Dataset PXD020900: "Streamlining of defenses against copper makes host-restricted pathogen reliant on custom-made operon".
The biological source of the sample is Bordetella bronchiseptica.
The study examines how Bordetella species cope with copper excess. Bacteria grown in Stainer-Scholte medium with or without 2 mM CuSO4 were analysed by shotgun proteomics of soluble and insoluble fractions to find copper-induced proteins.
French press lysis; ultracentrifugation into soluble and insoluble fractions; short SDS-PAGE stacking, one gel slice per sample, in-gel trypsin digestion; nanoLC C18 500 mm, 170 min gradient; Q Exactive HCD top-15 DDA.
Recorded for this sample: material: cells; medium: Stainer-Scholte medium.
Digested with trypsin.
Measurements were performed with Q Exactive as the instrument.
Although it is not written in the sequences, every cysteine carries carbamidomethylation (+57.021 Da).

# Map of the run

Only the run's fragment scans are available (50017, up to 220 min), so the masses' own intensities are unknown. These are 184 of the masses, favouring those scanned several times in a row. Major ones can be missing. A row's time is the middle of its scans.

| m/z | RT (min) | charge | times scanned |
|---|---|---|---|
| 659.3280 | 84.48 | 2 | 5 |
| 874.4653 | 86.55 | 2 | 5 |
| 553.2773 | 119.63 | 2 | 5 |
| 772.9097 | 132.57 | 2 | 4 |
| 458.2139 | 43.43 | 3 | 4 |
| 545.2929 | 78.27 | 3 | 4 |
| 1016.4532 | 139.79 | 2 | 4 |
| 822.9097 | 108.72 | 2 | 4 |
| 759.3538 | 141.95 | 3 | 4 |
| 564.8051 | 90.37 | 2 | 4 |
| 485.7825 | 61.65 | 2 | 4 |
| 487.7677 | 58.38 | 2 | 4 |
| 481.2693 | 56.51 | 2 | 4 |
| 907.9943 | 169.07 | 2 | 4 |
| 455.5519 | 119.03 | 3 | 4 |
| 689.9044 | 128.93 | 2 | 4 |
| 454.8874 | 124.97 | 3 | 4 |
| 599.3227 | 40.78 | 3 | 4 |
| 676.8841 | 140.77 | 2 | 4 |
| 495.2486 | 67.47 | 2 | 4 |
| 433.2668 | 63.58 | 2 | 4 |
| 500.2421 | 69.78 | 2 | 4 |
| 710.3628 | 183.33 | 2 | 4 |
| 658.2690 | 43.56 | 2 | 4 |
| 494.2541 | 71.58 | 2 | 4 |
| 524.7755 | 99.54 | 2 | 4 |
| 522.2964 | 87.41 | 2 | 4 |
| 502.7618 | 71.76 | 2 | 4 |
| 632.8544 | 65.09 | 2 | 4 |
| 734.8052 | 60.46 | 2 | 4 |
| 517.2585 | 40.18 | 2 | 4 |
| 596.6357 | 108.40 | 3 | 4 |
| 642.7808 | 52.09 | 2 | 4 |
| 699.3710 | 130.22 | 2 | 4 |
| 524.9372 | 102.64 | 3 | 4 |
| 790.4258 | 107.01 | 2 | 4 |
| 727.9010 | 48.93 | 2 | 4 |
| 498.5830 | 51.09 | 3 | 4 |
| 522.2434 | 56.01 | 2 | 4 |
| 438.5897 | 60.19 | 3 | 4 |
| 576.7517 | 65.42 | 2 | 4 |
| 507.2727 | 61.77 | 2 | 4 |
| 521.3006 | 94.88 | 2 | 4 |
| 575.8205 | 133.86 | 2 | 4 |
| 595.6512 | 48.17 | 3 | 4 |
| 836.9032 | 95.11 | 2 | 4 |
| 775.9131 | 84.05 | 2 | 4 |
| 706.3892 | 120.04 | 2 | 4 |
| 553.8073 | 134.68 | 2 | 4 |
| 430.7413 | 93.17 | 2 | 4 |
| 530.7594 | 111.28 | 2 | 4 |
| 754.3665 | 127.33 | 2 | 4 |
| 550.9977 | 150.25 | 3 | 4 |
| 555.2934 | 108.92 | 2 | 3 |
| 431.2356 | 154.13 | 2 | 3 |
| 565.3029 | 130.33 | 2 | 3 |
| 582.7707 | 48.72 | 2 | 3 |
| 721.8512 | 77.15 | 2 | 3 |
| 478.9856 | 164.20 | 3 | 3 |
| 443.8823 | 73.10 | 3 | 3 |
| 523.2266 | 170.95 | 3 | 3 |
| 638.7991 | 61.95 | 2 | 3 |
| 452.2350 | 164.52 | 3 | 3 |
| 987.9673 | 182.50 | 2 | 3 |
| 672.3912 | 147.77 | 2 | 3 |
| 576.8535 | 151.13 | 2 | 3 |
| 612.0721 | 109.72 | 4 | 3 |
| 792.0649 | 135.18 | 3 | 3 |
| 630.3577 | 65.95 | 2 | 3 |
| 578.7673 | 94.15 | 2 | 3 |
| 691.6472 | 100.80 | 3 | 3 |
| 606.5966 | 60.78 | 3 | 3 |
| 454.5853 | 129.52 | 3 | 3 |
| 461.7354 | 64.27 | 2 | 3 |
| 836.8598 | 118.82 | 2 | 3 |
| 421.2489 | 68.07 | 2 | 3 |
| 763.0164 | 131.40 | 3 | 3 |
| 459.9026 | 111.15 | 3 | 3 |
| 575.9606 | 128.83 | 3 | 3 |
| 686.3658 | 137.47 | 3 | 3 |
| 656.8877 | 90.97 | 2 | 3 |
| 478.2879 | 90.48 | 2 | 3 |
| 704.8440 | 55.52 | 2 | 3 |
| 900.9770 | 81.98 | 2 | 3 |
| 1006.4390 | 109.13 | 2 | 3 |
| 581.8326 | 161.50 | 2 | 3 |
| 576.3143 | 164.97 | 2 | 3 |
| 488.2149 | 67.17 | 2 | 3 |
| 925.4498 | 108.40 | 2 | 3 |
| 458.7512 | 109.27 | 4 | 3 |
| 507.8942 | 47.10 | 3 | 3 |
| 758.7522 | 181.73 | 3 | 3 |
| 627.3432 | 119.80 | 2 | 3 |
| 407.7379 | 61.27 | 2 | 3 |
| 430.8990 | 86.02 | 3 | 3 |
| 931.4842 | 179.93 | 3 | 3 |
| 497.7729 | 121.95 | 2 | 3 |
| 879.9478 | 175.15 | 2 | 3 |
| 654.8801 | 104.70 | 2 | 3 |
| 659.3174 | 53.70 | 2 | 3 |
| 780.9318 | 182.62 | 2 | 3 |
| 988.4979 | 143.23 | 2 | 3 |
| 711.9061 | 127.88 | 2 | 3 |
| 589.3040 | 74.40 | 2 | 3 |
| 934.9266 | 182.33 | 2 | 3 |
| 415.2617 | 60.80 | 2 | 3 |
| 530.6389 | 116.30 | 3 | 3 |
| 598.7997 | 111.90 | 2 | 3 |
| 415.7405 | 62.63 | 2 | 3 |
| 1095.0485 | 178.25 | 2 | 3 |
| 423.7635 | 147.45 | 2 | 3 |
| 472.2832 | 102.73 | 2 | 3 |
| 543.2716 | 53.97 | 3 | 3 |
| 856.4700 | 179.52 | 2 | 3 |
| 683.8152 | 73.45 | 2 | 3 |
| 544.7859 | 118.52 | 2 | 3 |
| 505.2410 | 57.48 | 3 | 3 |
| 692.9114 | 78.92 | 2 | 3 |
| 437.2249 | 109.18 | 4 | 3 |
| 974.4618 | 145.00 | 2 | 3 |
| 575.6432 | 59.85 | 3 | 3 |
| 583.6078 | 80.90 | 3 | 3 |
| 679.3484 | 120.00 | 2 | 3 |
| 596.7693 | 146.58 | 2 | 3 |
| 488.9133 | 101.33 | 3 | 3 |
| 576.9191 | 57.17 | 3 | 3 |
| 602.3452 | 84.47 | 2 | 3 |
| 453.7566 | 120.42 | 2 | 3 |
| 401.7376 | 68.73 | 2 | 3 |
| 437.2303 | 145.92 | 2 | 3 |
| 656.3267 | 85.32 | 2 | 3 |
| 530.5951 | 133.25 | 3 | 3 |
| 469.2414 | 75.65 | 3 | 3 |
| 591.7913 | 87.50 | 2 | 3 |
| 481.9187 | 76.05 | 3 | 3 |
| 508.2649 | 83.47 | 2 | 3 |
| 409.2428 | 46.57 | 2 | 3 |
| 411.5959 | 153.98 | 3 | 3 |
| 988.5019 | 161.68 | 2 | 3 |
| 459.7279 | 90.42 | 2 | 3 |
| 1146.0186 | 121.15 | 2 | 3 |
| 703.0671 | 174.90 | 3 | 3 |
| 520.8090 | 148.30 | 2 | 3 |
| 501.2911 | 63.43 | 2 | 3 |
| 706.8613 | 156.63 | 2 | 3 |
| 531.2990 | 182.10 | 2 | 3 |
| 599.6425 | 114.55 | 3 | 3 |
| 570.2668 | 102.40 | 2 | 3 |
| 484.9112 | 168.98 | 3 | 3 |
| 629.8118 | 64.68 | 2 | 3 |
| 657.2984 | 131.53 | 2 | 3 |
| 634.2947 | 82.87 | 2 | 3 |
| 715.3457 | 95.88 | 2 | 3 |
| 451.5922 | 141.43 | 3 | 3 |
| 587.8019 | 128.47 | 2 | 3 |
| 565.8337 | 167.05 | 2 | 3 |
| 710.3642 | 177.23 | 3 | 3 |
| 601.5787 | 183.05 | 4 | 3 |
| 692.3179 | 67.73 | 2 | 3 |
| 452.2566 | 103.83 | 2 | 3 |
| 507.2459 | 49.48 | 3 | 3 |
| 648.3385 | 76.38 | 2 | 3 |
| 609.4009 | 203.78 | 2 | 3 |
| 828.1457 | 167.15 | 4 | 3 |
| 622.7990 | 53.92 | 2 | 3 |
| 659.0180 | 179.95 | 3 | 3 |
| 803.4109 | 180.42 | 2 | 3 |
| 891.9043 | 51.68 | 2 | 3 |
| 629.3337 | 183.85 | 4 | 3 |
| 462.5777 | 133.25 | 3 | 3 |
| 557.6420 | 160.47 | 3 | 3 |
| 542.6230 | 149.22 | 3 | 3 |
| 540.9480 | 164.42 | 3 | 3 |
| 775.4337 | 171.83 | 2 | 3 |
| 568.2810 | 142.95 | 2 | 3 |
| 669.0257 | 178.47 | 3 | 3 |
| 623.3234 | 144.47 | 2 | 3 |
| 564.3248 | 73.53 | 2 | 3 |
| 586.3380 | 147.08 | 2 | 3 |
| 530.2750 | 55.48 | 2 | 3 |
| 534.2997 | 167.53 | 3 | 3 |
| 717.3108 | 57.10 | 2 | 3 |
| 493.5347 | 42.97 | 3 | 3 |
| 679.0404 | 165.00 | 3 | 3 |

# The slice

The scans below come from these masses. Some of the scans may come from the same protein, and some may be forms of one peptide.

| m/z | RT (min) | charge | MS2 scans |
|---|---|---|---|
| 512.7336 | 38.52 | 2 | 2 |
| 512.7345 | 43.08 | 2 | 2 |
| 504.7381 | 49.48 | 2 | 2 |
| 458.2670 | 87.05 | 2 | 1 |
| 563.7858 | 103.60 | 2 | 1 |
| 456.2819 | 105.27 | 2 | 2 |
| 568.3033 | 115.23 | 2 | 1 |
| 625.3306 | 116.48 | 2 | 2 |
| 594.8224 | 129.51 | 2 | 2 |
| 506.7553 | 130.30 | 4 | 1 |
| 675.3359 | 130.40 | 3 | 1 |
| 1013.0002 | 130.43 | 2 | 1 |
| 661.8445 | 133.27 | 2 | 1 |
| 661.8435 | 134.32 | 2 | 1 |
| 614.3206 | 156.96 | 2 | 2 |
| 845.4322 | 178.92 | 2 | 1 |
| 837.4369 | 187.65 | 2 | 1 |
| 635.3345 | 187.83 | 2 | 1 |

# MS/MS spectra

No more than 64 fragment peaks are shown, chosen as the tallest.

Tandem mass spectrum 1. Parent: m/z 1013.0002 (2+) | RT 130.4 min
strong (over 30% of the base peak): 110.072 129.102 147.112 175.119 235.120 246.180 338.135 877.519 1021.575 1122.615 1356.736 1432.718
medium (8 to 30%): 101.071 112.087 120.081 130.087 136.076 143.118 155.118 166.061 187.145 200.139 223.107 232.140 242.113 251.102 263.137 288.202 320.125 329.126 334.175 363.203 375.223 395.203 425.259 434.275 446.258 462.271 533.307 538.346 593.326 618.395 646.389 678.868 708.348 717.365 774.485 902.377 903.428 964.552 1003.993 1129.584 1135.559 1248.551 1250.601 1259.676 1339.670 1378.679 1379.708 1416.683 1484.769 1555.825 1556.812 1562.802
Assigned peaks: 175.119 -> y(1) +R, 288.202 -> y(2) +I, 425.259 -> y(3) +H, 538.346 -> y(4) +L, 877.519 -> y(7) +PLE, 964.552 -> y(8) +S, 1021.575 -> y(9) +G, 1122.615 -> y(10) +T, 1259.676 -> y(11) +H, 1356.736 -> y(12) +P, 678.868 -> y(12)^2, 1484.769 -> y(14) +GA, 1555.825 -> y(15) +A, 251.102 -> b(2) +SY, 338.135 -> b(3) +S, 902.377 -> b(9), 320.125 -> b(3)-H2O, 223.107 -> a(2), 1003.993 -> p-NH3^2, 242.113 -> internal GSP, 110.072 -> imm(H), 112.087 -> imm(R-NH3), 136.076 -> imm(Y)
Top hit: SYSMAGAPHTGSPLELHIR at M+1 - firm
Protein: CDP-6-deoxy-L-threo-D-glycero-4-hexulose-3-dehydrase reductase (L490_3041, A0ABR4RBZ1)

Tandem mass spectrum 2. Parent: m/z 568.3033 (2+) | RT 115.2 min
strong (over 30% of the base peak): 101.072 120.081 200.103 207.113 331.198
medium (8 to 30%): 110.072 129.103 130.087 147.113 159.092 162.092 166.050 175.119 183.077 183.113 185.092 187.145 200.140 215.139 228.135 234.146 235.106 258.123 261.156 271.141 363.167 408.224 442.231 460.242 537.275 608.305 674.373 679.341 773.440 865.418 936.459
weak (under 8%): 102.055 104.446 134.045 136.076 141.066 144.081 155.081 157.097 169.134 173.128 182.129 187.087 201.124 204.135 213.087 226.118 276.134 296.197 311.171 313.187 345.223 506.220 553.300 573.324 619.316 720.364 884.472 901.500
Assigned peaks: 147.113 -> y(1) +K, 234.146 -> y(2) +S, 331.198 -> y(3) +P, 460.242 -> y(4) +E, 573.324 -> y(5) +I, 674.373 -> y(6) +T, 773.440 -> y(7) +V, 901.500 -> y(8) +Q, 235.106 -> b(2) +SF, 363.167 -> b(3) +Q, 129.103 -> y(1)-H2O, 130.087 -> y(1)-NH3, 313.187 -> y(3)-H2O, 442.231 -> y(4)-H2O, 884.472 -> y(8)-NH3, 207.113 -> a(2), 157.097 -> internal PS-CO, 173.128 -> internal VT-CO, 183.113 -> internal VT-H2O, 185.092 -> internal PS, 187.145 -> internal TI-CO, 200.140 -> internal QV-CO, 201.124 -> internal VT, 215.139 -> internal TI, 228.135 -> internal QV, 276.134 -> internal FQ, 101.072 -> imm(Q), 102.055 -> imm(E), 120.081 -> imm(F)
Top hit: SFQVTIEPSK - firm
Protein: CDP-6-deoxy-L-threo-D-glycero-4-hexulose-3-dehydrase reductase (L490_3041, A0ABR4RBZ1)
Probably mixed in: AQAWAAEFGGK (2+), giving 200.103 -> b(2), 204.135 -> y(2), 261.156 -> y(3), 271.141 -> b(3), 408.224 -> y(4), 608.305 -> y(6), 679.341 -> y(7), 865.418 -> y(8), 936.459 -> y(9)

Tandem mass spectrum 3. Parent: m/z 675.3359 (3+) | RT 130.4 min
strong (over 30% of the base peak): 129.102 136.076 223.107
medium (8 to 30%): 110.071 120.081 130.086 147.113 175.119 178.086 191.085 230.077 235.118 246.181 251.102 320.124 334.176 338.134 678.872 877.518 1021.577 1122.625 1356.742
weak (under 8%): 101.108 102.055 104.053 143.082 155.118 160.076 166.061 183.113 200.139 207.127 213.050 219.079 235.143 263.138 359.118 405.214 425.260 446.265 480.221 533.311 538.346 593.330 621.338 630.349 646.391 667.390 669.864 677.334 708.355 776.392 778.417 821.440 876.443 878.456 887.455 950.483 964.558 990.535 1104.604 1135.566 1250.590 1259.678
Assigned peaks: 175.119 -> y(1) +R, 425.260 -> y(3) +HI, 538.346 -> y(4) +L, 667.390 -> y(5) +E, 877.518 -> y(7) +PL, 964.558 -> y(8) +S, 1021.577 -> y(9) +G, 1122.625 -> y(10) +T, 1259.678 -> y(11) +H, 630.349 -> y(11)^2, 1356.742 -> y(12) +P, 678.872 -> y(12)^2, 778.417 -> y(15)^2 +AGA, 887.455 -> y(17)^2 +SM, 251.102 -> b(2) +SY, 338.134 -> b(3) +S, 1104.604 -> y(10)-H2O, 621.338 -> y(11)-H2O^2, 669.864 -> y(12)-H2O^2, 878.456 -> y(17)-H2O^2, 320.124 -> b(3)-H2O, 223.107 -> a(2), 191.085 -> internal SM-CO, 219.079 -> internal SM, 235.118 -> internal PH, 480.221 -> internal PHTGS, 102.055 -> imm(E), 104.053 -> imm(M), 110.071 -> imm(H), 136.076 -> imm(Y)
Top hit: SYSMAGAPHTGSPLELHIR - firm
Protein: CDP-6-deoxy-L-threo-D-glycero-4-hexulose-3-dehydrase reductase (L490_3041, A0ABR4RBZ1)
Probably mixed in: KAYVALKDGQEIDFAEVK (3+), giving 147.113 -> y(1), 200.139 -> b(2), 246.181 -> y(2), 533.311 -> b(5), 593.330 -> y(5), 646.391 -> b(6), 708.355 -> y(6), 821.440 -> y(7), 950.483 -> y(8), 1135.566 -> y(10), 1250.590 -> y(11)

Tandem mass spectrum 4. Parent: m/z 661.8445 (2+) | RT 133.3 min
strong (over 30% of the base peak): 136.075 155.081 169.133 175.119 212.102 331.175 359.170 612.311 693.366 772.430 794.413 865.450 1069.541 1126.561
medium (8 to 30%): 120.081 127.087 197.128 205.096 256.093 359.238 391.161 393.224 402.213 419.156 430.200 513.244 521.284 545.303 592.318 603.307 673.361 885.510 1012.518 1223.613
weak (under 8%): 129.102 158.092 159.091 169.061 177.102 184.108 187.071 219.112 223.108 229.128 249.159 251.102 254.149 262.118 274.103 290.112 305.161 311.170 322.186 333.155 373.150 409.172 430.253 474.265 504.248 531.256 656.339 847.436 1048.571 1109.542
Assigned peaks: 175.119 -> y(1) +R, 322.186 -> y(2) +F, 393.224 -> y(3) +A, 521.284 -> y(4) +Q, 592.318 -> y(5) +A, 693.366 -> y(6) +T, 794.413 -> y(7) +T, 865.450 -> y(8) +A, 1012.518 -> y(9) +F, 1069.541 -> y(10) +G, 1126.561 -> y(11) +G, 1223.613 -> y(12) +P, 612.311 -> y(12)^2, 197.128 -> b(2) +VP, 254.149 -> b(3) +G, 311.170 -> b(4) +G, 158.092 -> y(1)-NH3, 305.161 -> y(2)-NH3, 847.436 -> y(8)-H2O, 1109.542 -> y(11)-NH3, 603.307 -> y(12)-H2O^2, 169.133 -> a(2), 127.087 -> internal PG-CO, 155.081 -> internal PG, 177.102 -> internal GF-CO, 205.096 -> internal GF, 212.102 -> internal PGG, 219.112 -> internal FA, 262.118 -> internal GGF, 333.155 -> internal GGFA, 359.170 -> internal PGGF, 531.256 -> internal PGGFAT, 120.081 -> imm(F)
Top hit: VPGGFATTAQAFR - firm
Protein: Phosphoenolpyruvate synthase (ppsA, A0A0H3LMN0)
Probably mixed in: EGSYLVQADLAR (2+), giving 187.071 -> b(2), 274.103 -> b(3), 359.238 -> y(3), 474.265 -> y(4), 545.303 -> y(5), 673.361 -> y(6), 772.430 -> y(7), 885.510 -> y(8), 1048.571 -> y(9)

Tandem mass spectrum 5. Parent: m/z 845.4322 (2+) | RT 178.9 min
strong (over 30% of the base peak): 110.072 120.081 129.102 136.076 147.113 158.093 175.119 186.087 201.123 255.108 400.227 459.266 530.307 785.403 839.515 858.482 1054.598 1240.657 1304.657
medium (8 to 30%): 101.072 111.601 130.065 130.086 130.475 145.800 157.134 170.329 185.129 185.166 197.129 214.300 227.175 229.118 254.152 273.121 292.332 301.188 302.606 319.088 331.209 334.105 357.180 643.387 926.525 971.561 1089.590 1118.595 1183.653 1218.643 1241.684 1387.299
Assigned peaks: 175.119 -> y(1) +R, 331.209 -> y(3) +GV, 459.266 -> y(5) +GA, 530.307 -> y(6) +A, 643.387 -> y(7) +L, 858.482 -> y(9) +SQ, 971.561 -> y(10) +I, 1118.595 -> y(11) +M[Oxidation], 1304.657 -> y(13) +GE, 186.087 -> b(2) +NA, 273.121 -> b(3) +S, 1054.598 -> y(11)-CH4SO, 1240.657 -> y(13)-CH4SO, 255.108 -> b(3)-H2O, 158.093 -> a(2), 334.105 -> internal GEM[Oxidation], 101.072 -> imm(Q)
Top hit: NASLGEM[Oxidation]ISQLAGAGVR - firm
Protein: Phosphoenolpyruvate synthase (ppsA, A0A0H3LMN0)

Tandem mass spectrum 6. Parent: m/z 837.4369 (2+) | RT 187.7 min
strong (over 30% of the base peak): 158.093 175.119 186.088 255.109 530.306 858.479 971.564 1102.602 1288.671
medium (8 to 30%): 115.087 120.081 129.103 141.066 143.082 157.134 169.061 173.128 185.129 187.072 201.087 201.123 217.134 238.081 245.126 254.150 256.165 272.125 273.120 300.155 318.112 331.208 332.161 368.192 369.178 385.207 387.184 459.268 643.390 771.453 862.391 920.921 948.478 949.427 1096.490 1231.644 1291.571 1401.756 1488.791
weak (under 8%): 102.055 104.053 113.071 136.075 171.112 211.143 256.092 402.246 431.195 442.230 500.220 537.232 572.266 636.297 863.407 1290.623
Against scan 5, the neutral mass is about 15.99 Da lighter. Shared peaks include scan 5's b(3), y(1), y(3), y(5), y(6), y(7), y(9) and y(10). Moved by the same mass: scan 5's y(11) to 1102.602, y(13) to 1288.671.
Assigned peaks: 175.119 -> y(1) +R, 331.208 -> y(3) +GV, 402.246 -> y(4) +A, 459.268 -> y(5) +G, 530.306 -> y(6) +A, 643.390 -> y(7) +L, 771.453 -> y(8) +Q, 858.479 -> y(9) +S, 971.564 -> y(10) +I, 1102.602 -> y(11) +M, 1231.644 -> y(12) +E, 1288.671 -> y(13) +G, 1401.756 -> y(14) +L, 1488.791 -> y(15) +S, 186.088 -> b(2) +NA, 273.120 -> b(3) +S, 572.266 -> b(6) +LGE, 169.061 -> b(2)-NH3, 255.109 -> b(3)-H2O, 256.092 -> b(3)-NH3, 368.192 -> b(4)-H2O, 369.178 -> b(4)-NH3, 158.093 -> a(2), 245.126 -> a(3), 157.134 -> internal LA-CO, 171.112 -> internal LG, 173.128 -> internal SL-CO, 185.129 -> internal LA, 187.072 -> internal GE, 201.123 -> internal SL, 300.155 -> internal LGE, 318.112 -> internal GEM, 431.195 -> internal LGEM, 102.055 -> imm(E), 104.053 -> imm(M)
Top hit: NASLGEMISQLAGAGVR - firm
Protein: Phosphoenolpyruvate synthase (ppsA, A0A0H3LMN0)

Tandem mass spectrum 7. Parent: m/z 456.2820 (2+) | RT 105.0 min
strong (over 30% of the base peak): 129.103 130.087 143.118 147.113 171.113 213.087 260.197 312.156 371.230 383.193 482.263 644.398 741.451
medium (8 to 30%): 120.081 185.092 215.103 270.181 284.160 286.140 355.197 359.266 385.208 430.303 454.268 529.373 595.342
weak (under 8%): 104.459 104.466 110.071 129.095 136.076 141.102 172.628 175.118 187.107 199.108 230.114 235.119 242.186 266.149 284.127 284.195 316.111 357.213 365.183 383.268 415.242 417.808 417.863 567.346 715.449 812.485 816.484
Assigned peaks: 147.113 -> y(1) +K, 260.197 -> y(2) +L, 359.266 -> y(3) +V, 430.303 -> y(4) +A, 529.373 -> y(5) +V, 644.398 -> y(6) +D, 741.451 -> y(7) +P, 371.230 -> y(7)^2, 812.485 -> y(8) +A, 171.113 -> b(2) +VA, 383.193 -> b(4) +PD, 482.263 -> b(5) +V, 129.103 -> y(1)-H2O, 130.087 -> y(1)-NH3, 242.186 -> y(2)-H2O, 365.183 -> b(4)-H2O, 143.118 -> a(2), 355.197 -> a(4), 454.268 -> a(5), 185.092 -> internal PD-CO, 187.107 -> internal DV-CO, 213.087 -> internal PD, 215.103 -> internal DV, 270.181 -> internal VAV, 284.127 -> internal APD, 284.195 -> internal AVL, 286.140 -> internal DVA, 312.156 -> internal PDV, 383.268 -> internal VAVL, 385.208 -> internal DVAV, 595.342 -> internal PDVAVL
Top hit: VAPDVAVLK - firm
Protein: CDP-6-deoxy-L-threo-D-glycero-4-hexulose-3-dehydrase reductase (L490_3041, A0ABR4RBZ1)

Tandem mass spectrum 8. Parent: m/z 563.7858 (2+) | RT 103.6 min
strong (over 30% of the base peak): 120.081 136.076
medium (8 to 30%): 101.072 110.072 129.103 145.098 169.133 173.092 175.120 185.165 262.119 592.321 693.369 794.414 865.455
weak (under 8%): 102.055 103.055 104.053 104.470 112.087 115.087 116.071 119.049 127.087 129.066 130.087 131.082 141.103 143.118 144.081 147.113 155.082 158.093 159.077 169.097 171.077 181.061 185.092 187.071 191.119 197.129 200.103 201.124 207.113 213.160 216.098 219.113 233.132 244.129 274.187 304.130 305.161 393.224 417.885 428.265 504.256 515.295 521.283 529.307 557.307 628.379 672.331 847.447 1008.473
Against scan 4, this peptide measures about 196.12 Da lighter. The peaks in common include that scan's y(1), y(3), y(4), y(5), y(6), y(7) and y(8).
Assigned peaks: 175.120 -> y(1) +R, 393.224 -> y(3) +AF, 521.283 -> y(4) +Q, 592.321 -> y(5) +A, 693.369 -> y(6) +T, 794.414 -> y(7) +T, 865.455 -> y(8) +A, 262.119 -> b(3) +GGF, 158.093 -> y(1)-NH3, 305.161 -> y(2)-NH3, 504.256 -> y(4)-NH3, 847.447 -> y(8)-H2O, 145.098 -> internal AT-CO, 155.082 -> internal AT-H2O, 173.092 -> internal AT, 191.119 -> internal FA-CO, 200.103 -> internal AQ, 219.113 -> internal FA, 101.072 -> imm(Q), 112.087 -> imm(R-NH3), 120.081 -> imm(F)
Top hit: GGFATTAQAFR - firm
Protein: Phosphoenolpyruvate synthase (ppsA, A0A0H3LMN0)

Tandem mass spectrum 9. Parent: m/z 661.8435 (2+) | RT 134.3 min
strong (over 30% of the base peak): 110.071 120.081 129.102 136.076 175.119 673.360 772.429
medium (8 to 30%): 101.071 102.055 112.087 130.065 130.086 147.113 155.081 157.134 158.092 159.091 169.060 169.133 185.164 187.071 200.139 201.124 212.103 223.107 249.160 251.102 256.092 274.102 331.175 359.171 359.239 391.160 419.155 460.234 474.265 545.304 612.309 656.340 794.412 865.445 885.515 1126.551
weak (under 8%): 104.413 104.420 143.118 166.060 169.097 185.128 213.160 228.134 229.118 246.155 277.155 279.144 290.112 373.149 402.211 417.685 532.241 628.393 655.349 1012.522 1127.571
Same precursor as scan 4. The peaks in common include scan 4's y(1), y(7), y(8), y(9), y(11) and y(12)^2.
Assigned peaks: 175.119 -> y(1) +R, 794.412 -> y(7), 865.445 -> y(8) +A, 1012.522 -> y(9) +F, 1126.551 -> y(11) +GG, 612.309 -> y(12)^2 +P, 158.092 -> y(1)-NH3, 169.133 -> a(2), 101.071 -> imm(Q), 112.087 -> imm(R-NH3), 120.081 -> imm(F)
Top hit: VPGGFATTAQAFR - good
Protein: Phosphoenolpyruvate synthase (ppsA, A0A0H3LMN0)
Probably mixed in: EGSYLVQADLAR (2+), giving 187.071 -> b(2), 246.155 -> y(2), 274.102 -> b(3), 359.239 -> y(3), 474.265 -> y(4), 545.304 -> y(5), 673.360 -> y(6), 772.429 -> y(7), 885.515 -> y(8)

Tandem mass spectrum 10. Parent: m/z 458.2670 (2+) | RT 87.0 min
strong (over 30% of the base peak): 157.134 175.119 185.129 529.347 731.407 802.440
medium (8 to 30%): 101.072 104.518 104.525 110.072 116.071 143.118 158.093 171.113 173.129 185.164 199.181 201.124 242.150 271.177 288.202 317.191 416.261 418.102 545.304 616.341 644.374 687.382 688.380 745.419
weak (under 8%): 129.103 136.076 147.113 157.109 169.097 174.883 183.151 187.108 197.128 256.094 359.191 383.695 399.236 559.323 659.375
Assigned peaks: 175.119 -> y(1) +R, 288.202 -> y(2) +I, 416.261 -> y(3) +Q, 529.347 -> y(4) +I, 644.374 -> y(5) +D, 731.407 -> y(6) +S, 802.440 -> y(7) +A, 185.129 -> b(2) +LA, 157.109 -> y(1)-H2O, 158.093 -> y(1)-NH3, 271.177 -> y(2)-NH3, 399.236 -> y(3)-NH3, 157.134 -> a(2), 242.150 -> internal IQ, 101.072 -> imm(Q)
Top hit: LASDIQIR - firm
Protein: CDP-6-deoxy-L-threo-D-glycero-4-hexulose-3-dehydrase reductase (L490_3041, A0ABR4RBZ1)

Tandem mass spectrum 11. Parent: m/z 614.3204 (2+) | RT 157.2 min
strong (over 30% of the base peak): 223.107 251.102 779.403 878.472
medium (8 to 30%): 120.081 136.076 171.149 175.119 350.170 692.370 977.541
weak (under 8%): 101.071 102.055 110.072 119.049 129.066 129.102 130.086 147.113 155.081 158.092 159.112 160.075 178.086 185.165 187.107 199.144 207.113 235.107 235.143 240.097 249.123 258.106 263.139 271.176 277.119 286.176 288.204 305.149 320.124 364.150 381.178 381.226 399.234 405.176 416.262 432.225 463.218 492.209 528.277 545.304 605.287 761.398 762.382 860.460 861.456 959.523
Assigned peaks: 175.119 -> y(1) +R, 288.204 -> y(2) +L, 416.262 -> y(3) +Q, 545.304 -> y(4) +E, 692.370 -> y(5) +F, 779.403 -> y(6) +S, 878.472 -> y(7) +V, 977.541 -> y(8) +V, 251.102 -> b(2) +SY, 350.170 -> b(3) +V, 158.092 -> y(1)-NH3, 271.176 -> y(2)-NH3, 399.234 -> y(3)-NH3, 528.277 -> y(4)-NH3, 761.398 -> y(6)-H2O, 762.382 -> y(6)-NH3, 860.460 -> y(7)-H2O, 959.523 -> y(8)-H2O, 223.107 -> a(2), 159.112 -> internal VS-CO, 171.149 -> internal VV-CO, 187.107 -> internal VS, 199.144 -> internal VV, 207.113 -> internal SF-CO, 235.107 -> internal SF, 235.143 -> internal YV-CO, 240.097 -> internal EQ-H2O, 249.123 -> internal FE-CO, 258.106 -> internal EQ, 263.139 -> internal YV, 277.119 -> internal FE, 286.176 -> internal VVS, 364.150 -> internal SFE, 405.176 -> internal FEQ, 463.218 -> internal VSFE, 492.209 -> internal SFEQ, 101.071 -> imm(Q), 102.055 -> imm(E), 120.081 -> imm(F), 136.076 -> imm(Y)
Top hit: SYVVSFEQLR - firm
Protein: Phosphoenolpyruvate synthase (ppsA, A0A0H3LMN0)

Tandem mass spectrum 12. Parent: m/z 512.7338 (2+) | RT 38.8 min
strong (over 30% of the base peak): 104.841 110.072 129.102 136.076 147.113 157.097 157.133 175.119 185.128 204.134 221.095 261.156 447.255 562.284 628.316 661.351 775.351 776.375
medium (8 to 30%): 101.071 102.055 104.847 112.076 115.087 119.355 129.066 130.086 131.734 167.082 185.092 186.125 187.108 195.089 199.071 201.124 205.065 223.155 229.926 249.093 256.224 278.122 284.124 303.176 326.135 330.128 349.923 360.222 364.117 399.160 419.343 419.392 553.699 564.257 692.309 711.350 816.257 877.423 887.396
Assigned peaks: 147.113 -> y(1) +K, 204.134 -> y(2) +G, 261.156 -> y(3) +G, 360.222 -> y(4) +V, 447.255 -> y(5) +S, 562.284 -> y(6) +D, 661.351 -> y(7) +V, 776.375 -> y(8) +D, 877.423 -> y(9) +T, 249.093 -> b(2) +M[Oxidation]T, 364.117 -> b(3) +D, 129.102 -> y(1)-H2O, 130.086 -> y(1)-NH3, 186.125 -> y(2)-H2O, 187.108 -> y(2)-NH3, 185.092 -> b(2)-CH4SO, 221.095 -> a(2), 330.128 -> internal DVD
Top hit: M[Oxidation]TDVDSVGGK - firm
Protein: Phosphoenolpyruvate synthase (ppsA, A0A0H3LMN0)

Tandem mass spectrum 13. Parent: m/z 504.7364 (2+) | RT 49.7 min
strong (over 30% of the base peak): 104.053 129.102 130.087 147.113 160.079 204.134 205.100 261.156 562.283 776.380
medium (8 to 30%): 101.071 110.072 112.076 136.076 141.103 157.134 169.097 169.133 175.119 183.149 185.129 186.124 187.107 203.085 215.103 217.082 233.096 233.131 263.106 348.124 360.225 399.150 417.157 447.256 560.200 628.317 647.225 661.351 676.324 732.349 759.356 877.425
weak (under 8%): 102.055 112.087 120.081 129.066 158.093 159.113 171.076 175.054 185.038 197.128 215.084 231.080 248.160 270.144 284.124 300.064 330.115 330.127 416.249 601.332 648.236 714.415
Relative to scan 12, the neutral mass is about 15.99 Da lighter. Shared peaks include that scan's y(2), y(3), y(4), y(5), y(6), y(7), y(8) and y(9). Moved by the same mass: scan 12's b(2) to 233.096, b(3) to 348.124.
Assigned peaks: 147.113 -> y(1) +K, 204.134 -> y(2) +G, 261.156 -> y(3) +G, 360.225 -> y(4) +V, 447.256 -> y(5) +S, 562.283 -> y(6) +D, 661.351 -> y(7) +V, 776.380 -> y(8) +D, 877.425 -> y(9) +T, 233.096 -> b(2) +MT, 348.124 -> b(3) +D, 129.102 -> y(1)-H2O, 130.087 -> y(1)-NH3, 186.124 -> y(2)-H2O, 187.107 -> y(2)-NH3, 759.356 -> y(8)-NH3, 215.084 -> b(2)-H2O, 330.115 -> b(3)-H2O, 205.100 -> a(2), 215.103 -> internal DV, 217.082 -> internal TD, 104.053 -> imm(M)
Top hit: MTDVDSVGGK - firm
Protein: Phosphoenolpyruvate synthase (ppsA, A0A0H3LMN0)

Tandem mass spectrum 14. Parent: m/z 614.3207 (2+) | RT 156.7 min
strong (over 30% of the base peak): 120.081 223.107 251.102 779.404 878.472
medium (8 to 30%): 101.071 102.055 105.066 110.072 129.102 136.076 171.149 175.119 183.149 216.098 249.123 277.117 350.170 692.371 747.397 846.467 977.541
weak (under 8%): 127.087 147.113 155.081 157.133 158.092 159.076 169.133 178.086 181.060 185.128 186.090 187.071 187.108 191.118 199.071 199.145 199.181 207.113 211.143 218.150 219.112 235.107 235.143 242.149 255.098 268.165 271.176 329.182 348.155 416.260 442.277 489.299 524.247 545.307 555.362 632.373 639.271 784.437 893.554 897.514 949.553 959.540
Same precursor as scan 11. Shared peaks include that scan's b(3), y(1), y(3), y(4), y(5), y(6), y(7) and y(8).
Assigned peaks: 175.119 -> y(1) +R, 416.260 -> y(3) +QL, 545.307 -> y(4) +E, 692.371 -> y(5) +F, 779.404 -> y(6) +S, 878.472 -> y(7) +V, 977.541 -> y(8) +V, 251.102 -> b(2) +SY, 350.170 -> b(3) +V, 158.092 -> y(1)-NH3, 271.176 -> y(2)-NH3, 223.107 -> a(2), 171.149 -> internal VV-CO, 187.108 -> internal VS, 199.145 -> internal VV, 207.113 -> internal SF-CO, 235.107 -> internal SF, 242.149 -> internal QL, 249.123 -> internal FE-CO, 277.117 -> internal FE, 101.071 -> imm(Q), 102.055 -> imm(E), 120.081 -> imm(F), 136.076 -> imm(Y)
Top hit: SYVVSFEQLR - firm
Protein: Phosphoenolpyruvate synthase (ppsA, A0A0H3LMN0)

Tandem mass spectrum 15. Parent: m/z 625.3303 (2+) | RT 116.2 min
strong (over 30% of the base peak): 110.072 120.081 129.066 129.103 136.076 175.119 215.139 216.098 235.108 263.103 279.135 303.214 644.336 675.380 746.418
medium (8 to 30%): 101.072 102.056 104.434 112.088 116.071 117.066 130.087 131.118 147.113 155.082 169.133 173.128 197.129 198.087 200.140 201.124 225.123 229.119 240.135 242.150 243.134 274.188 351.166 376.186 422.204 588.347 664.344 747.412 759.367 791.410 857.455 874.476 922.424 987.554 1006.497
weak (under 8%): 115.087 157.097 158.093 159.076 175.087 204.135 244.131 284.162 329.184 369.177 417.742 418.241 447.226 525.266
Assigned peaks: 175.119 -> y(1) +R, 303.214 -> y(2) +K, 418.241 -> y(3) +D, 588.347 -> y(5) +GL, 675.380 -> y(6) +S, 746.418 -> y(7) +A, 874.476 -> y(8) +Q, 987.554 -> y(9) +L, 263.103 -> b(2) +DF, 376.186 -> b(3) +L, 158.093 -> y(1)-NH3, 329.184 -> y(6)-H2O^2, 857.455 -> y(8)-NH3, 235.108 -> a(2), 159.076 -> internal AS, 198.087 -> internal ASG-H2O, 201.124 -> internal LD-CO, 216.098 -> internal ASG, 229.119 -> internal LD, 242.150 -> internal LQ, 244.131 -> internal DK, 101.072 -> imm(Q), 112.088 -> imm(R-NH3), 120.081 -> imm(F)
Top hit: DFLQASGLDKR - firm
Protein: Phosphoenolpyruvate synthase (ppsA, A0A0H3LMN0)

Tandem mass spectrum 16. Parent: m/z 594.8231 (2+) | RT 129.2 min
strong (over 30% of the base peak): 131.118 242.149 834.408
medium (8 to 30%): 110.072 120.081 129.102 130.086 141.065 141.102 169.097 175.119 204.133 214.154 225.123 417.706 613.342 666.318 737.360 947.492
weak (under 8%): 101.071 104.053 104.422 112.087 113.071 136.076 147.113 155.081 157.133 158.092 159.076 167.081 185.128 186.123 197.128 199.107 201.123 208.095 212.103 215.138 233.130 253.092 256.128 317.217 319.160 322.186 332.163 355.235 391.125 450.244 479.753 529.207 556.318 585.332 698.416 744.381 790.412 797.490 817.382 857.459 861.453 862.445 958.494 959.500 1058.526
Assigned peaks: 175.119 -> y(1) +R, 322.186 -> y(2) +F, 450.244 -> y(3) +Q, 666.318 -> y(5) +SE, 737.360 -> y(6) +A, 834.408 -> y(7) +P, 417.706 -> y(7)^2, 947.492 -> y(8) +L, 242.149 -> b(2) +LQ, 355.235 -> b(3) +L, 158.092 -> y(1)-NH3, 817.382 -> y(7)-NH3, 1058.526 -> y(9)-NH3, 225.123 -> b(2)-NH3, 214.154 -> a(2), 141.102 -> internal PA-CO, 169.097 -> internal PA, 256.128 -> internal PAS, 101.071 -> imm(Q), 112.087 -> imm(R-NH3), 120.081 -> imm(F)
Top hit: LQLPASEQFR - firm
Protein: CDP-6-deoxy-L-threo-D-glycero-4-hexulose-3-dehydrase reductase (L490_3041, A0ABR4RBZ1)
Probably mixed in: GTAPAMNDLLGK (2+), giving 147.113 -> y(1), 159.076 -> b(2), 204.133 -> y(2), 317.217 -> y(3), 790.412 -> y(7), 861.453 -> y(8), 958.494 -> y(9)

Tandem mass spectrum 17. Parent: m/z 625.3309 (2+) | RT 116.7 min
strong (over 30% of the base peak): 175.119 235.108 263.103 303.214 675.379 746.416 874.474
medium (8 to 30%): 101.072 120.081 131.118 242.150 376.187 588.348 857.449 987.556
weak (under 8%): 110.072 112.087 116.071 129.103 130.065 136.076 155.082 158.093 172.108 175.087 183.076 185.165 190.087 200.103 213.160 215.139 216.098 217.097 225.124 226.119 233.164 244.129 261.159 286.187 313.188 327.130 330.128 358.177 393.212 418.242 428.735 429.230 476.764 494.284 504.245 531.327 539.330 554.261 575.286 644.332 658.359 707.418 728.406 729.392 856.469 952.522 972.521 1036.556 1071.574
Same precursor as scan 15. The peaks in common include scan 15's y(1), y(2), y(3), y(5), y(6), y(7), y(8) and y(9).
Assigned peaks: 175.119 -> y(1) +R, 303.214 -> y(2) +K, 418.242 -> y(3) +D, 531.327 -> y(4) +L, 588.348 -> y(5) +G, 675.379 -> y(6) +S, 746.416 -> y(7) +A, 874.474 -> y(8) +Q, 987.556 -> y(9) +L, 494.284 -> y(9)^2, 263.103 -> b(2) +DF, 376.187 -> b(3) +L, 504.245 -> b(4) +Q, 575.286 -> b(5) +A, 158.093 -> y(1)-NH3, 286.187 -> y(2)-NH3, 658.359 -> y(6)-NH3, 728.406 -> y(7)-H2O, 729.392 -> y(7)-NH3, 856.469 -> y(8)-H2O, 857.449 -> y(8)-NH3, 428.735 -> y(8)-H2O^2, 429.230 -> y(8)-NH3^2, 358.177 -> b(3)-H2O, 235.108 -> a(2), 172.108 -> internal QA-CO, 200.103 -> internal QA, 216.098 -> internal ASG, 233.164 -> internal FL-CO, 242.150 -> internal LQ, 244.129 -> internal DK, 261.159 -> internal FL, 313.188 -> internal LQA, 101.072 -> imm(Q), 112.087 -> imm(R-NH3), 120.081 -> imm(F)
Top hit: DFLQASGLDKR - firm
Protein: Phosphoenolpyruvate synthase (ppsA, A0A0H3LMN0)

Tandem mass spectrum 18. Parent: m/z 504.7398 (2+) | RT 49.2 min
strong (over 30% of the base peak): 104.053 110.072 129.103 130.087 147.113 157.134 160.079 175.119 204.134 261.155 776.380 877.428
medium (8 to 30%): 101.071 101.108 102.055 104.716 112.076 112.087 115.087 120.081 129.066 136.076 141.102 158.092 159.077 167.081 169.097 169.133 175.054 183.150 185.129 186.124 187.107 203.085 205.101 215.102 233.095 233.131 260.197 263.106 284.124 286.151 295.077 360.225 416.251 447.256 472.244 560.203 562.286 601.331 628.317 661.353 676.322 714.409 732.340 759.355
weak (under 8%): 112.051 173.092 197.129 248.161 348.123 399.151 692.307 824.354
The same precursor as scan 13. Shared peaks include that scan's y(2), y(3), y(4), y(5), y(6), y(7), y(8) and y(9).
Assigned peaks: 147.113 -> y(1) +K, 204.134 -> y(2) +G, 261.155 -> y(3) +G, 360.225 -> y(4) +V, 447.256 -> y(5) +S, 562.286 -> y(6) +D, 661.353 -> y(7) +V, 776.380 -> y(8) +D, 877.428 -> y(9) +T, 233.095 -> b(2) +MT, 348.123 -> b(3) +D, 129.103 -> y(1)-H2O, 130.087 -> y(1)-NH3, 186.124 -> y(2)-H2O, 187.107 -> y(2)-NH3, 759.355 -> y(8)-NH3, 205.101 -> a(2), 215.102 -> internal DV, 101.108 -> imm(K), 104.053 -> imm(M)
Top hit: MTDVDSVGGK - good
Protein: Phosphoenolpyruvate synthase (ppsA, A0A0H3LMN0)

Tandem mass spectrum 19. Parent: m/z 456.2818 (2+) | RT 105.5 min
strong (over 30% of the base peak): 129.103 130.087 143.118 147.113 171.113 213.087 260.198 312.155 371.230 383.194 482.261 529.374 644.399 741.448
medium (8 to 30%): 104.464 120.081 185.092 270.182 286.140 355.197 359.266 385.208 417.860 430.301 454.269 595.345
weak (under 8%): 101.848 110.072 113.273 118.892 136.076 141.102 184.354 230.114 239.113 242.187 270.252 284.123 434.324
Same precursor as scan 7. The peaks in common include scan 7's y(1), y(2), y(3), y(4), y(5), y(6), y(7) and y(7)^2.
Assigned peaks: 147.113 -> y(1) +K, 260.198 -> y(2) +L, 359.266 -> y(3) +V, 430.301 -> y(4) +A, 529.374 -> y(5) +V, 644.399 -> y(6) +D, 741.448 -> y(7) +P, 371.230 -> y(7)^2, 171.113 -> b(2) +VA, 383.194 -> b(4) +PD, 482.261 -> b(5) +V, 129.103 -> y(1)-H2O, 130.087 -> y(1)-NH3, 242.187 -> y(2)-H2O, 143.118 -> a(2), 355.197 -> a(4), 454.269 -> a(5), 185.092 -> internal PD-CO, 213.087 -> internal PD, 270.182 -> internal VAV, 284.123 -> internal APD, 286.140 -> internal DVA, 312.155 -> internal PDV, 385.208 -> internal DVAV, 595.345 -> internal PDVAVL
Top hit: VAPDVAVLK - firm
Protein: CDP-6-deoxy-L-threo-D-glycero-4-hexulose-3-dehydrase reductase (L490_3041, A0ABR4RBZ1)

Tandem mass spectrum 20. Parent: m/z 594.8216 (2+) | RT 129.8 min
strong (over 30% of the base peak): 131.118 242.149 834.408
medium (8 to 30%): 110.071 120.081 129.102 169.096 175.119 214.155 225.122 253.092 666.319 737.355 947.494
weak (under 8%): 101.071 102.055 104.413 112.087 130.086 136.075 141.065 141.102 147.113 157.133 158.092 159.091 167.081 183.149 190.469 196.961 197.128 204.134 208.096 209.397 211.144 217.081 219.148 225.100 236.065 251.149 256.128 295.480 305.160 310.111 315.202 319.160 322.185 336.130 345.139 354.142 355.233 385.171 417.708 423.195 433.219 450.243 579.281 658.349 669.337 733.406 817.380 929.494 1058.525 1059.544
Same precursor as scan 16. Shared peaks include that scan's y(1), y(2), y(3), y(5), y(6), y(7), y(7)^2 and y(8).
Assigned peaks: 175.119 -> y(1) +R, 322.185 -> y(2) +F, 450.243 -> y(3) +Q, 579.281 -> y(4) +E, 666.319 -> y(5) +S, 737.355 -> y(6) +A, 834.408 -> y(7) +P, 417.708 -> y(7)^2, 947.494 -> y(8) +L, 242.149 -> b(2) +LQ, 355.233 -> b(3) +L, 158.092 -> y(1)-NH3, 305.160 -> y(2)-NH3, 433.219 -> y(3)-NH3, 817.380 -> y(7)-NH3, 1058.525 -> y(9)-NH3, 225.122 -> b(2)-NH3, 214.155 -> a(2), 141.102 -> internal PA-CO, 169.096 -> internal PA, 183.149 -> internal LP-CO, 211.144 -> internal LP, 217.081 -> internal SE, 256.128 -> internal PAS, 345.139 -> internal SEQ, 385.171 -> internal PASE, 101.071 -> imm(Q), 102.055 -> imm(E), 112.087 -> imm(R-NH3), 120.081 -> imm(F)
Top hit: LQLPASEQFR - firm
Protein: CDP-6-deoxy-L-threo-D-glycero-4-hexulose-3-dehydrase reductase (L490_3041, A0ABR4RBZ1)

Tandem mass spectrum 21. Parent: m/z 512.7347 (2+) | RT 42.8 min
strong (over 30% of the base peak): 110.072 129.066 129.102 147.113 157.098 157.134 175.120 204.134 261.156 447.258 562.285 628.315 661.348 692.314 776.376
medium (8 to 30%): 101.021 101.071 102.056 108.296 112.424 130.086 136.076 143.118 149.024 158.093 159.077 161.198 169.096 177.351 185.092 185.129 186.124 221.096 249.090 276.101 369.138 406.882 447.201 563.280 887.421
The same precursor as scan 12, but 4 min later. The peaks in common include scan 12's b(2), y(1), y(2), y(3), y(5), y(6), y(7) and y(8).
Assigned peaks: 147.113 -> y(1) +K, 204.134 -> y(2) +G, 261.156 -> y(3) +G, 447.258 -> y(5) +SV, 562.285 -> y(6) +D, 661.348 -> y(7) +V, 776.376 -> y(8) +D, 249.090 -> b(2) +M[Oxidation]T, 129.102 -> y(1)-H2O, 130.086 -> y(1)-NH3, 186.124 -> y(2)-H2O, 185.092 -> b(2)-CH4SO, 221.096 -> a(2)
Top hit: M[Oxidation]TDVDSVGGK - firm
Protein: Phosphoenolpyruvate synthase (ppsA, A0A0H3LMN0)

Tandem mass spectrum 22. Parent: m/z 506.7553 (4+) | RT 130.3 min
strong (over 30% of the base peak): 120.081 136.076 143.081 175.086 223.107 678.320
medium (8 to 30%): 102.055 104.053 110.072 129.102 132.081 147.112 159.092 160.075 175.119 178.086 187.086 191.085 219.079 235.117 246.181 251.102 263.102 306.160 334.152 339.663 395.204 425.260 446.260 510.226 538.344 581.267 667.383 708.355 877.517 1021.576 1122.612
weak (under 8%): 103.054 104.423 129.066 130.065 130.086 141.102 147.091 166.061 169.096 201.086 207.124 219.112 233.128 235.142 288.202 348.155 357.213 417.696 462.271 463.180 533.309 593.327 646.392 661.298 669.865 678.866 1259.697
Same neutral mass as scan 3, at another charge and at about the same time. Shared peaks include that scan's y(3), y(4), y(5), y(7), y(9), y(10), y(11) and y(12)^2.
Assigned peaks: 175.119 -> y(1) +R, 288.202 -> y(2) +I, 425.260 -> y(3) +H, 538.344 -> y(4) +L, 667.383 -> y(5) +E, 877.517 -> y(7) +PL, 1021.576 -> y(9) +GS, 1122.612 -> y(10) +T, 1259.697 -> y(11) +H, 678.866 -> y(12)^2 +P, 251.102 -> b(2) +SY, 669.865 -> y(12)-H2O^2, 223.107 -> a(2), 102.055 -> imm(E), 104.053 -> imm(M), 110.072 -> imm(H), 136.076 -> imm(Y)
Top hit: SYSMAGAPHTGSPLELHIR - firm
Protein: CDP-6-deoxy-L-threo-D-glycero-4-hexulose-3-dehydrase reductase (L490_3041, A0ABR4RBZ1)
Probably mixed in: KAYVALKDGQEIDFAEVK (4+), giving 147.112 -> y(1), 246.181 -> y(2), 446.260 -> y(4), 462.271 -> b(4), 533.309 -> b(5), 593.327 -> y(5), 646.392 -> b(6), 708.355 -> y(6)

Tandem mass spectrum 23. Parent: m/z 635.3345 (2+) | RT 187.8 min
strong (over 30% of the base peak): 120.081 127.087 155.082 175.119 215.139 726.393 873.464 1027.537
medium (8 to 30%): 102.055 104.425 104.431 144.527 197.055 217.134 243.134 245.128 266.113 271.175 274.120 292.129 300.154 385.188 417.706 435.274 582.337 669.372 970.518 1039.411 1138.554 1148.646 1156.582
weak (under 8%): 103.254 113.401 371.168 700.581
Assigned peaks: 175.119 -> y(1) +R, 435.274 -> y(3) +FL, 582.337 -> y(4) +F, 669.372 -> y(5) +S, 726.393 -> y(6) +G, 873.464 -> y(7) +F, 970.518 -> y(8) +P, 1027.537 -> y(9) +G, 1156.582 -> y(10) +E, 243.134 -> b(2) +LE, 300.154 -> b(3) +G, 271.175 -> y(2)-NH3, 215.139 -> a(2), 127.087 -> internal GP-CO, 155.082 -> internal GP, 217.134 -> internal PF-CO, 245.128 -> internal PF, 274.120 -> internal FGS-H2O, 292.129 -> internal FGS, 102.055 -> imm(E), 120.081 -> imm(F)
Top hit: LEGPFGSFFLR - firm
Protein: CDP-6-deoxy-L-threo-D-glycero-4-hexulose-3-dehydrase reductase (L490_3041, A0ABR4RBZ1)

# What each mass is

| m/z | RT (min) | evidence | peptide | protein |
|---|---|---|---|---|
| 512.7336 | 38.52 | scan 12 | M[Oxidation]TDVDSVGGK | ppsA |
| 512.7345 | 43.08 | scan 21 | M[Oxidation]TDVDSVGGK | ppsA |
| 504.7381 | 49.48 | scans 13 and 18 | MTDVDSVGGK | ppsA |
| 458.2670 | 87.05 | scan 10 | LASDIQIR | CDP-6-deoxy-L-threo-D-glycero-4-hexulose-3-dehydrase reductase (A0ABR4RBZ1) |
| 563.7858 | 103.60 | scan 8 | GGFATTAQAFR | ppsA |
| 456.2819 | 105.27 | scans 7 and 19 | VAPDVAVLK | CDP-6-deoxy-L-threo-D-glycero-4-hexulose-3-dehydrase reductase (A0ABR4RBZ1) |
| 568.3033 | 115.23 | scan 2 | SFQVTIEPSK | CDP-6-deoxy-L-threo-D-glycero-4-hexulose-3-dehydrase reductase (A0ABR4RBZ1) |
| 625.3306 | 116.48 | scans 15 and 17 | DFLQASGLDKR | ppsA |
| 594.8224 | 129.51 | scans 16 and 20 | LQLPASEQFR | CDP-6-deoxy-L-threo-D-glycero-4-hexulose-3-dehydrase reductase (A0ABR4RBZ1) |
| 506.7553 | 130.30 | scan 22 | SYSMAGAPHTGSPLELHIR | CDP-6-deoxy-L-threo-D-glycero-4-hexulose-3-dehydrase reductase (A0ABR4RBZ1) |
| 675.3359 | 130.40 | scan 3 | SYSMAGAPHTGSPLELHIR | CDP-6-deoxy-L-threo-D-glycero-4-hexulose-3-dehydrase reductase (A0ABR4RBZ1) |
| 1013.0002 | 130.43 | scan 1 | SYSMAGAPHTGSPLELHIR at M+1 | CDP-6-deoxy-L-threo-D-glycero-4-hexulose-3-dehydrase reductase (A0ABR4RBZ1) |
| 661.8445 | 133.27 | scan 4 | VPGGFATTAQAFR | ppsA |
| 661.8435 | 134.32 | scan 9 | VPGGFATTAQAFR | ppsA |
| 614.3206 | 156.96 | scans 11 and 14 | SYVVSFEQLR | ppsA |
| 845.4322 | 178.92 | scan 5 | NASLGEM[Oxidation]ISQLAGAGVR | ppsA |
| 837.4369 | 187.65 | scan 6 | NASLGEMISQLAGAGVR | ppsA |
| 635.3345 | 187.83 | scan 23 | LEGPFGSFFLR | CDP-6-deoxy-L-threo-D-glycero-4-hexulose-3-dehydrase reductase (A0ABR4RBZ1) |

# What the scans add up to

- Scans 1, 2, 3, 7, 10, 16, 19, 20, 22 and 23: 6 peptides of CDP-6-deoxy-L-threo-D-glycero-4-hexulose-3-dehydrase reductase (L490_3041, A0ABR4RBZ1). These scans cover residues 2-11, 94-101, 113-131, 149-167 and 194-204 of its 348 residues.
- Scans 4, 5, 6, 8, 9, 11, 12, 13, 14, 15, 17, 18 and 21: 6 peptides of Phosphoenolpyruvate synthase (ppsA, A0A0H3LMN0). These scans cover residues 2-62 of its 787 residues.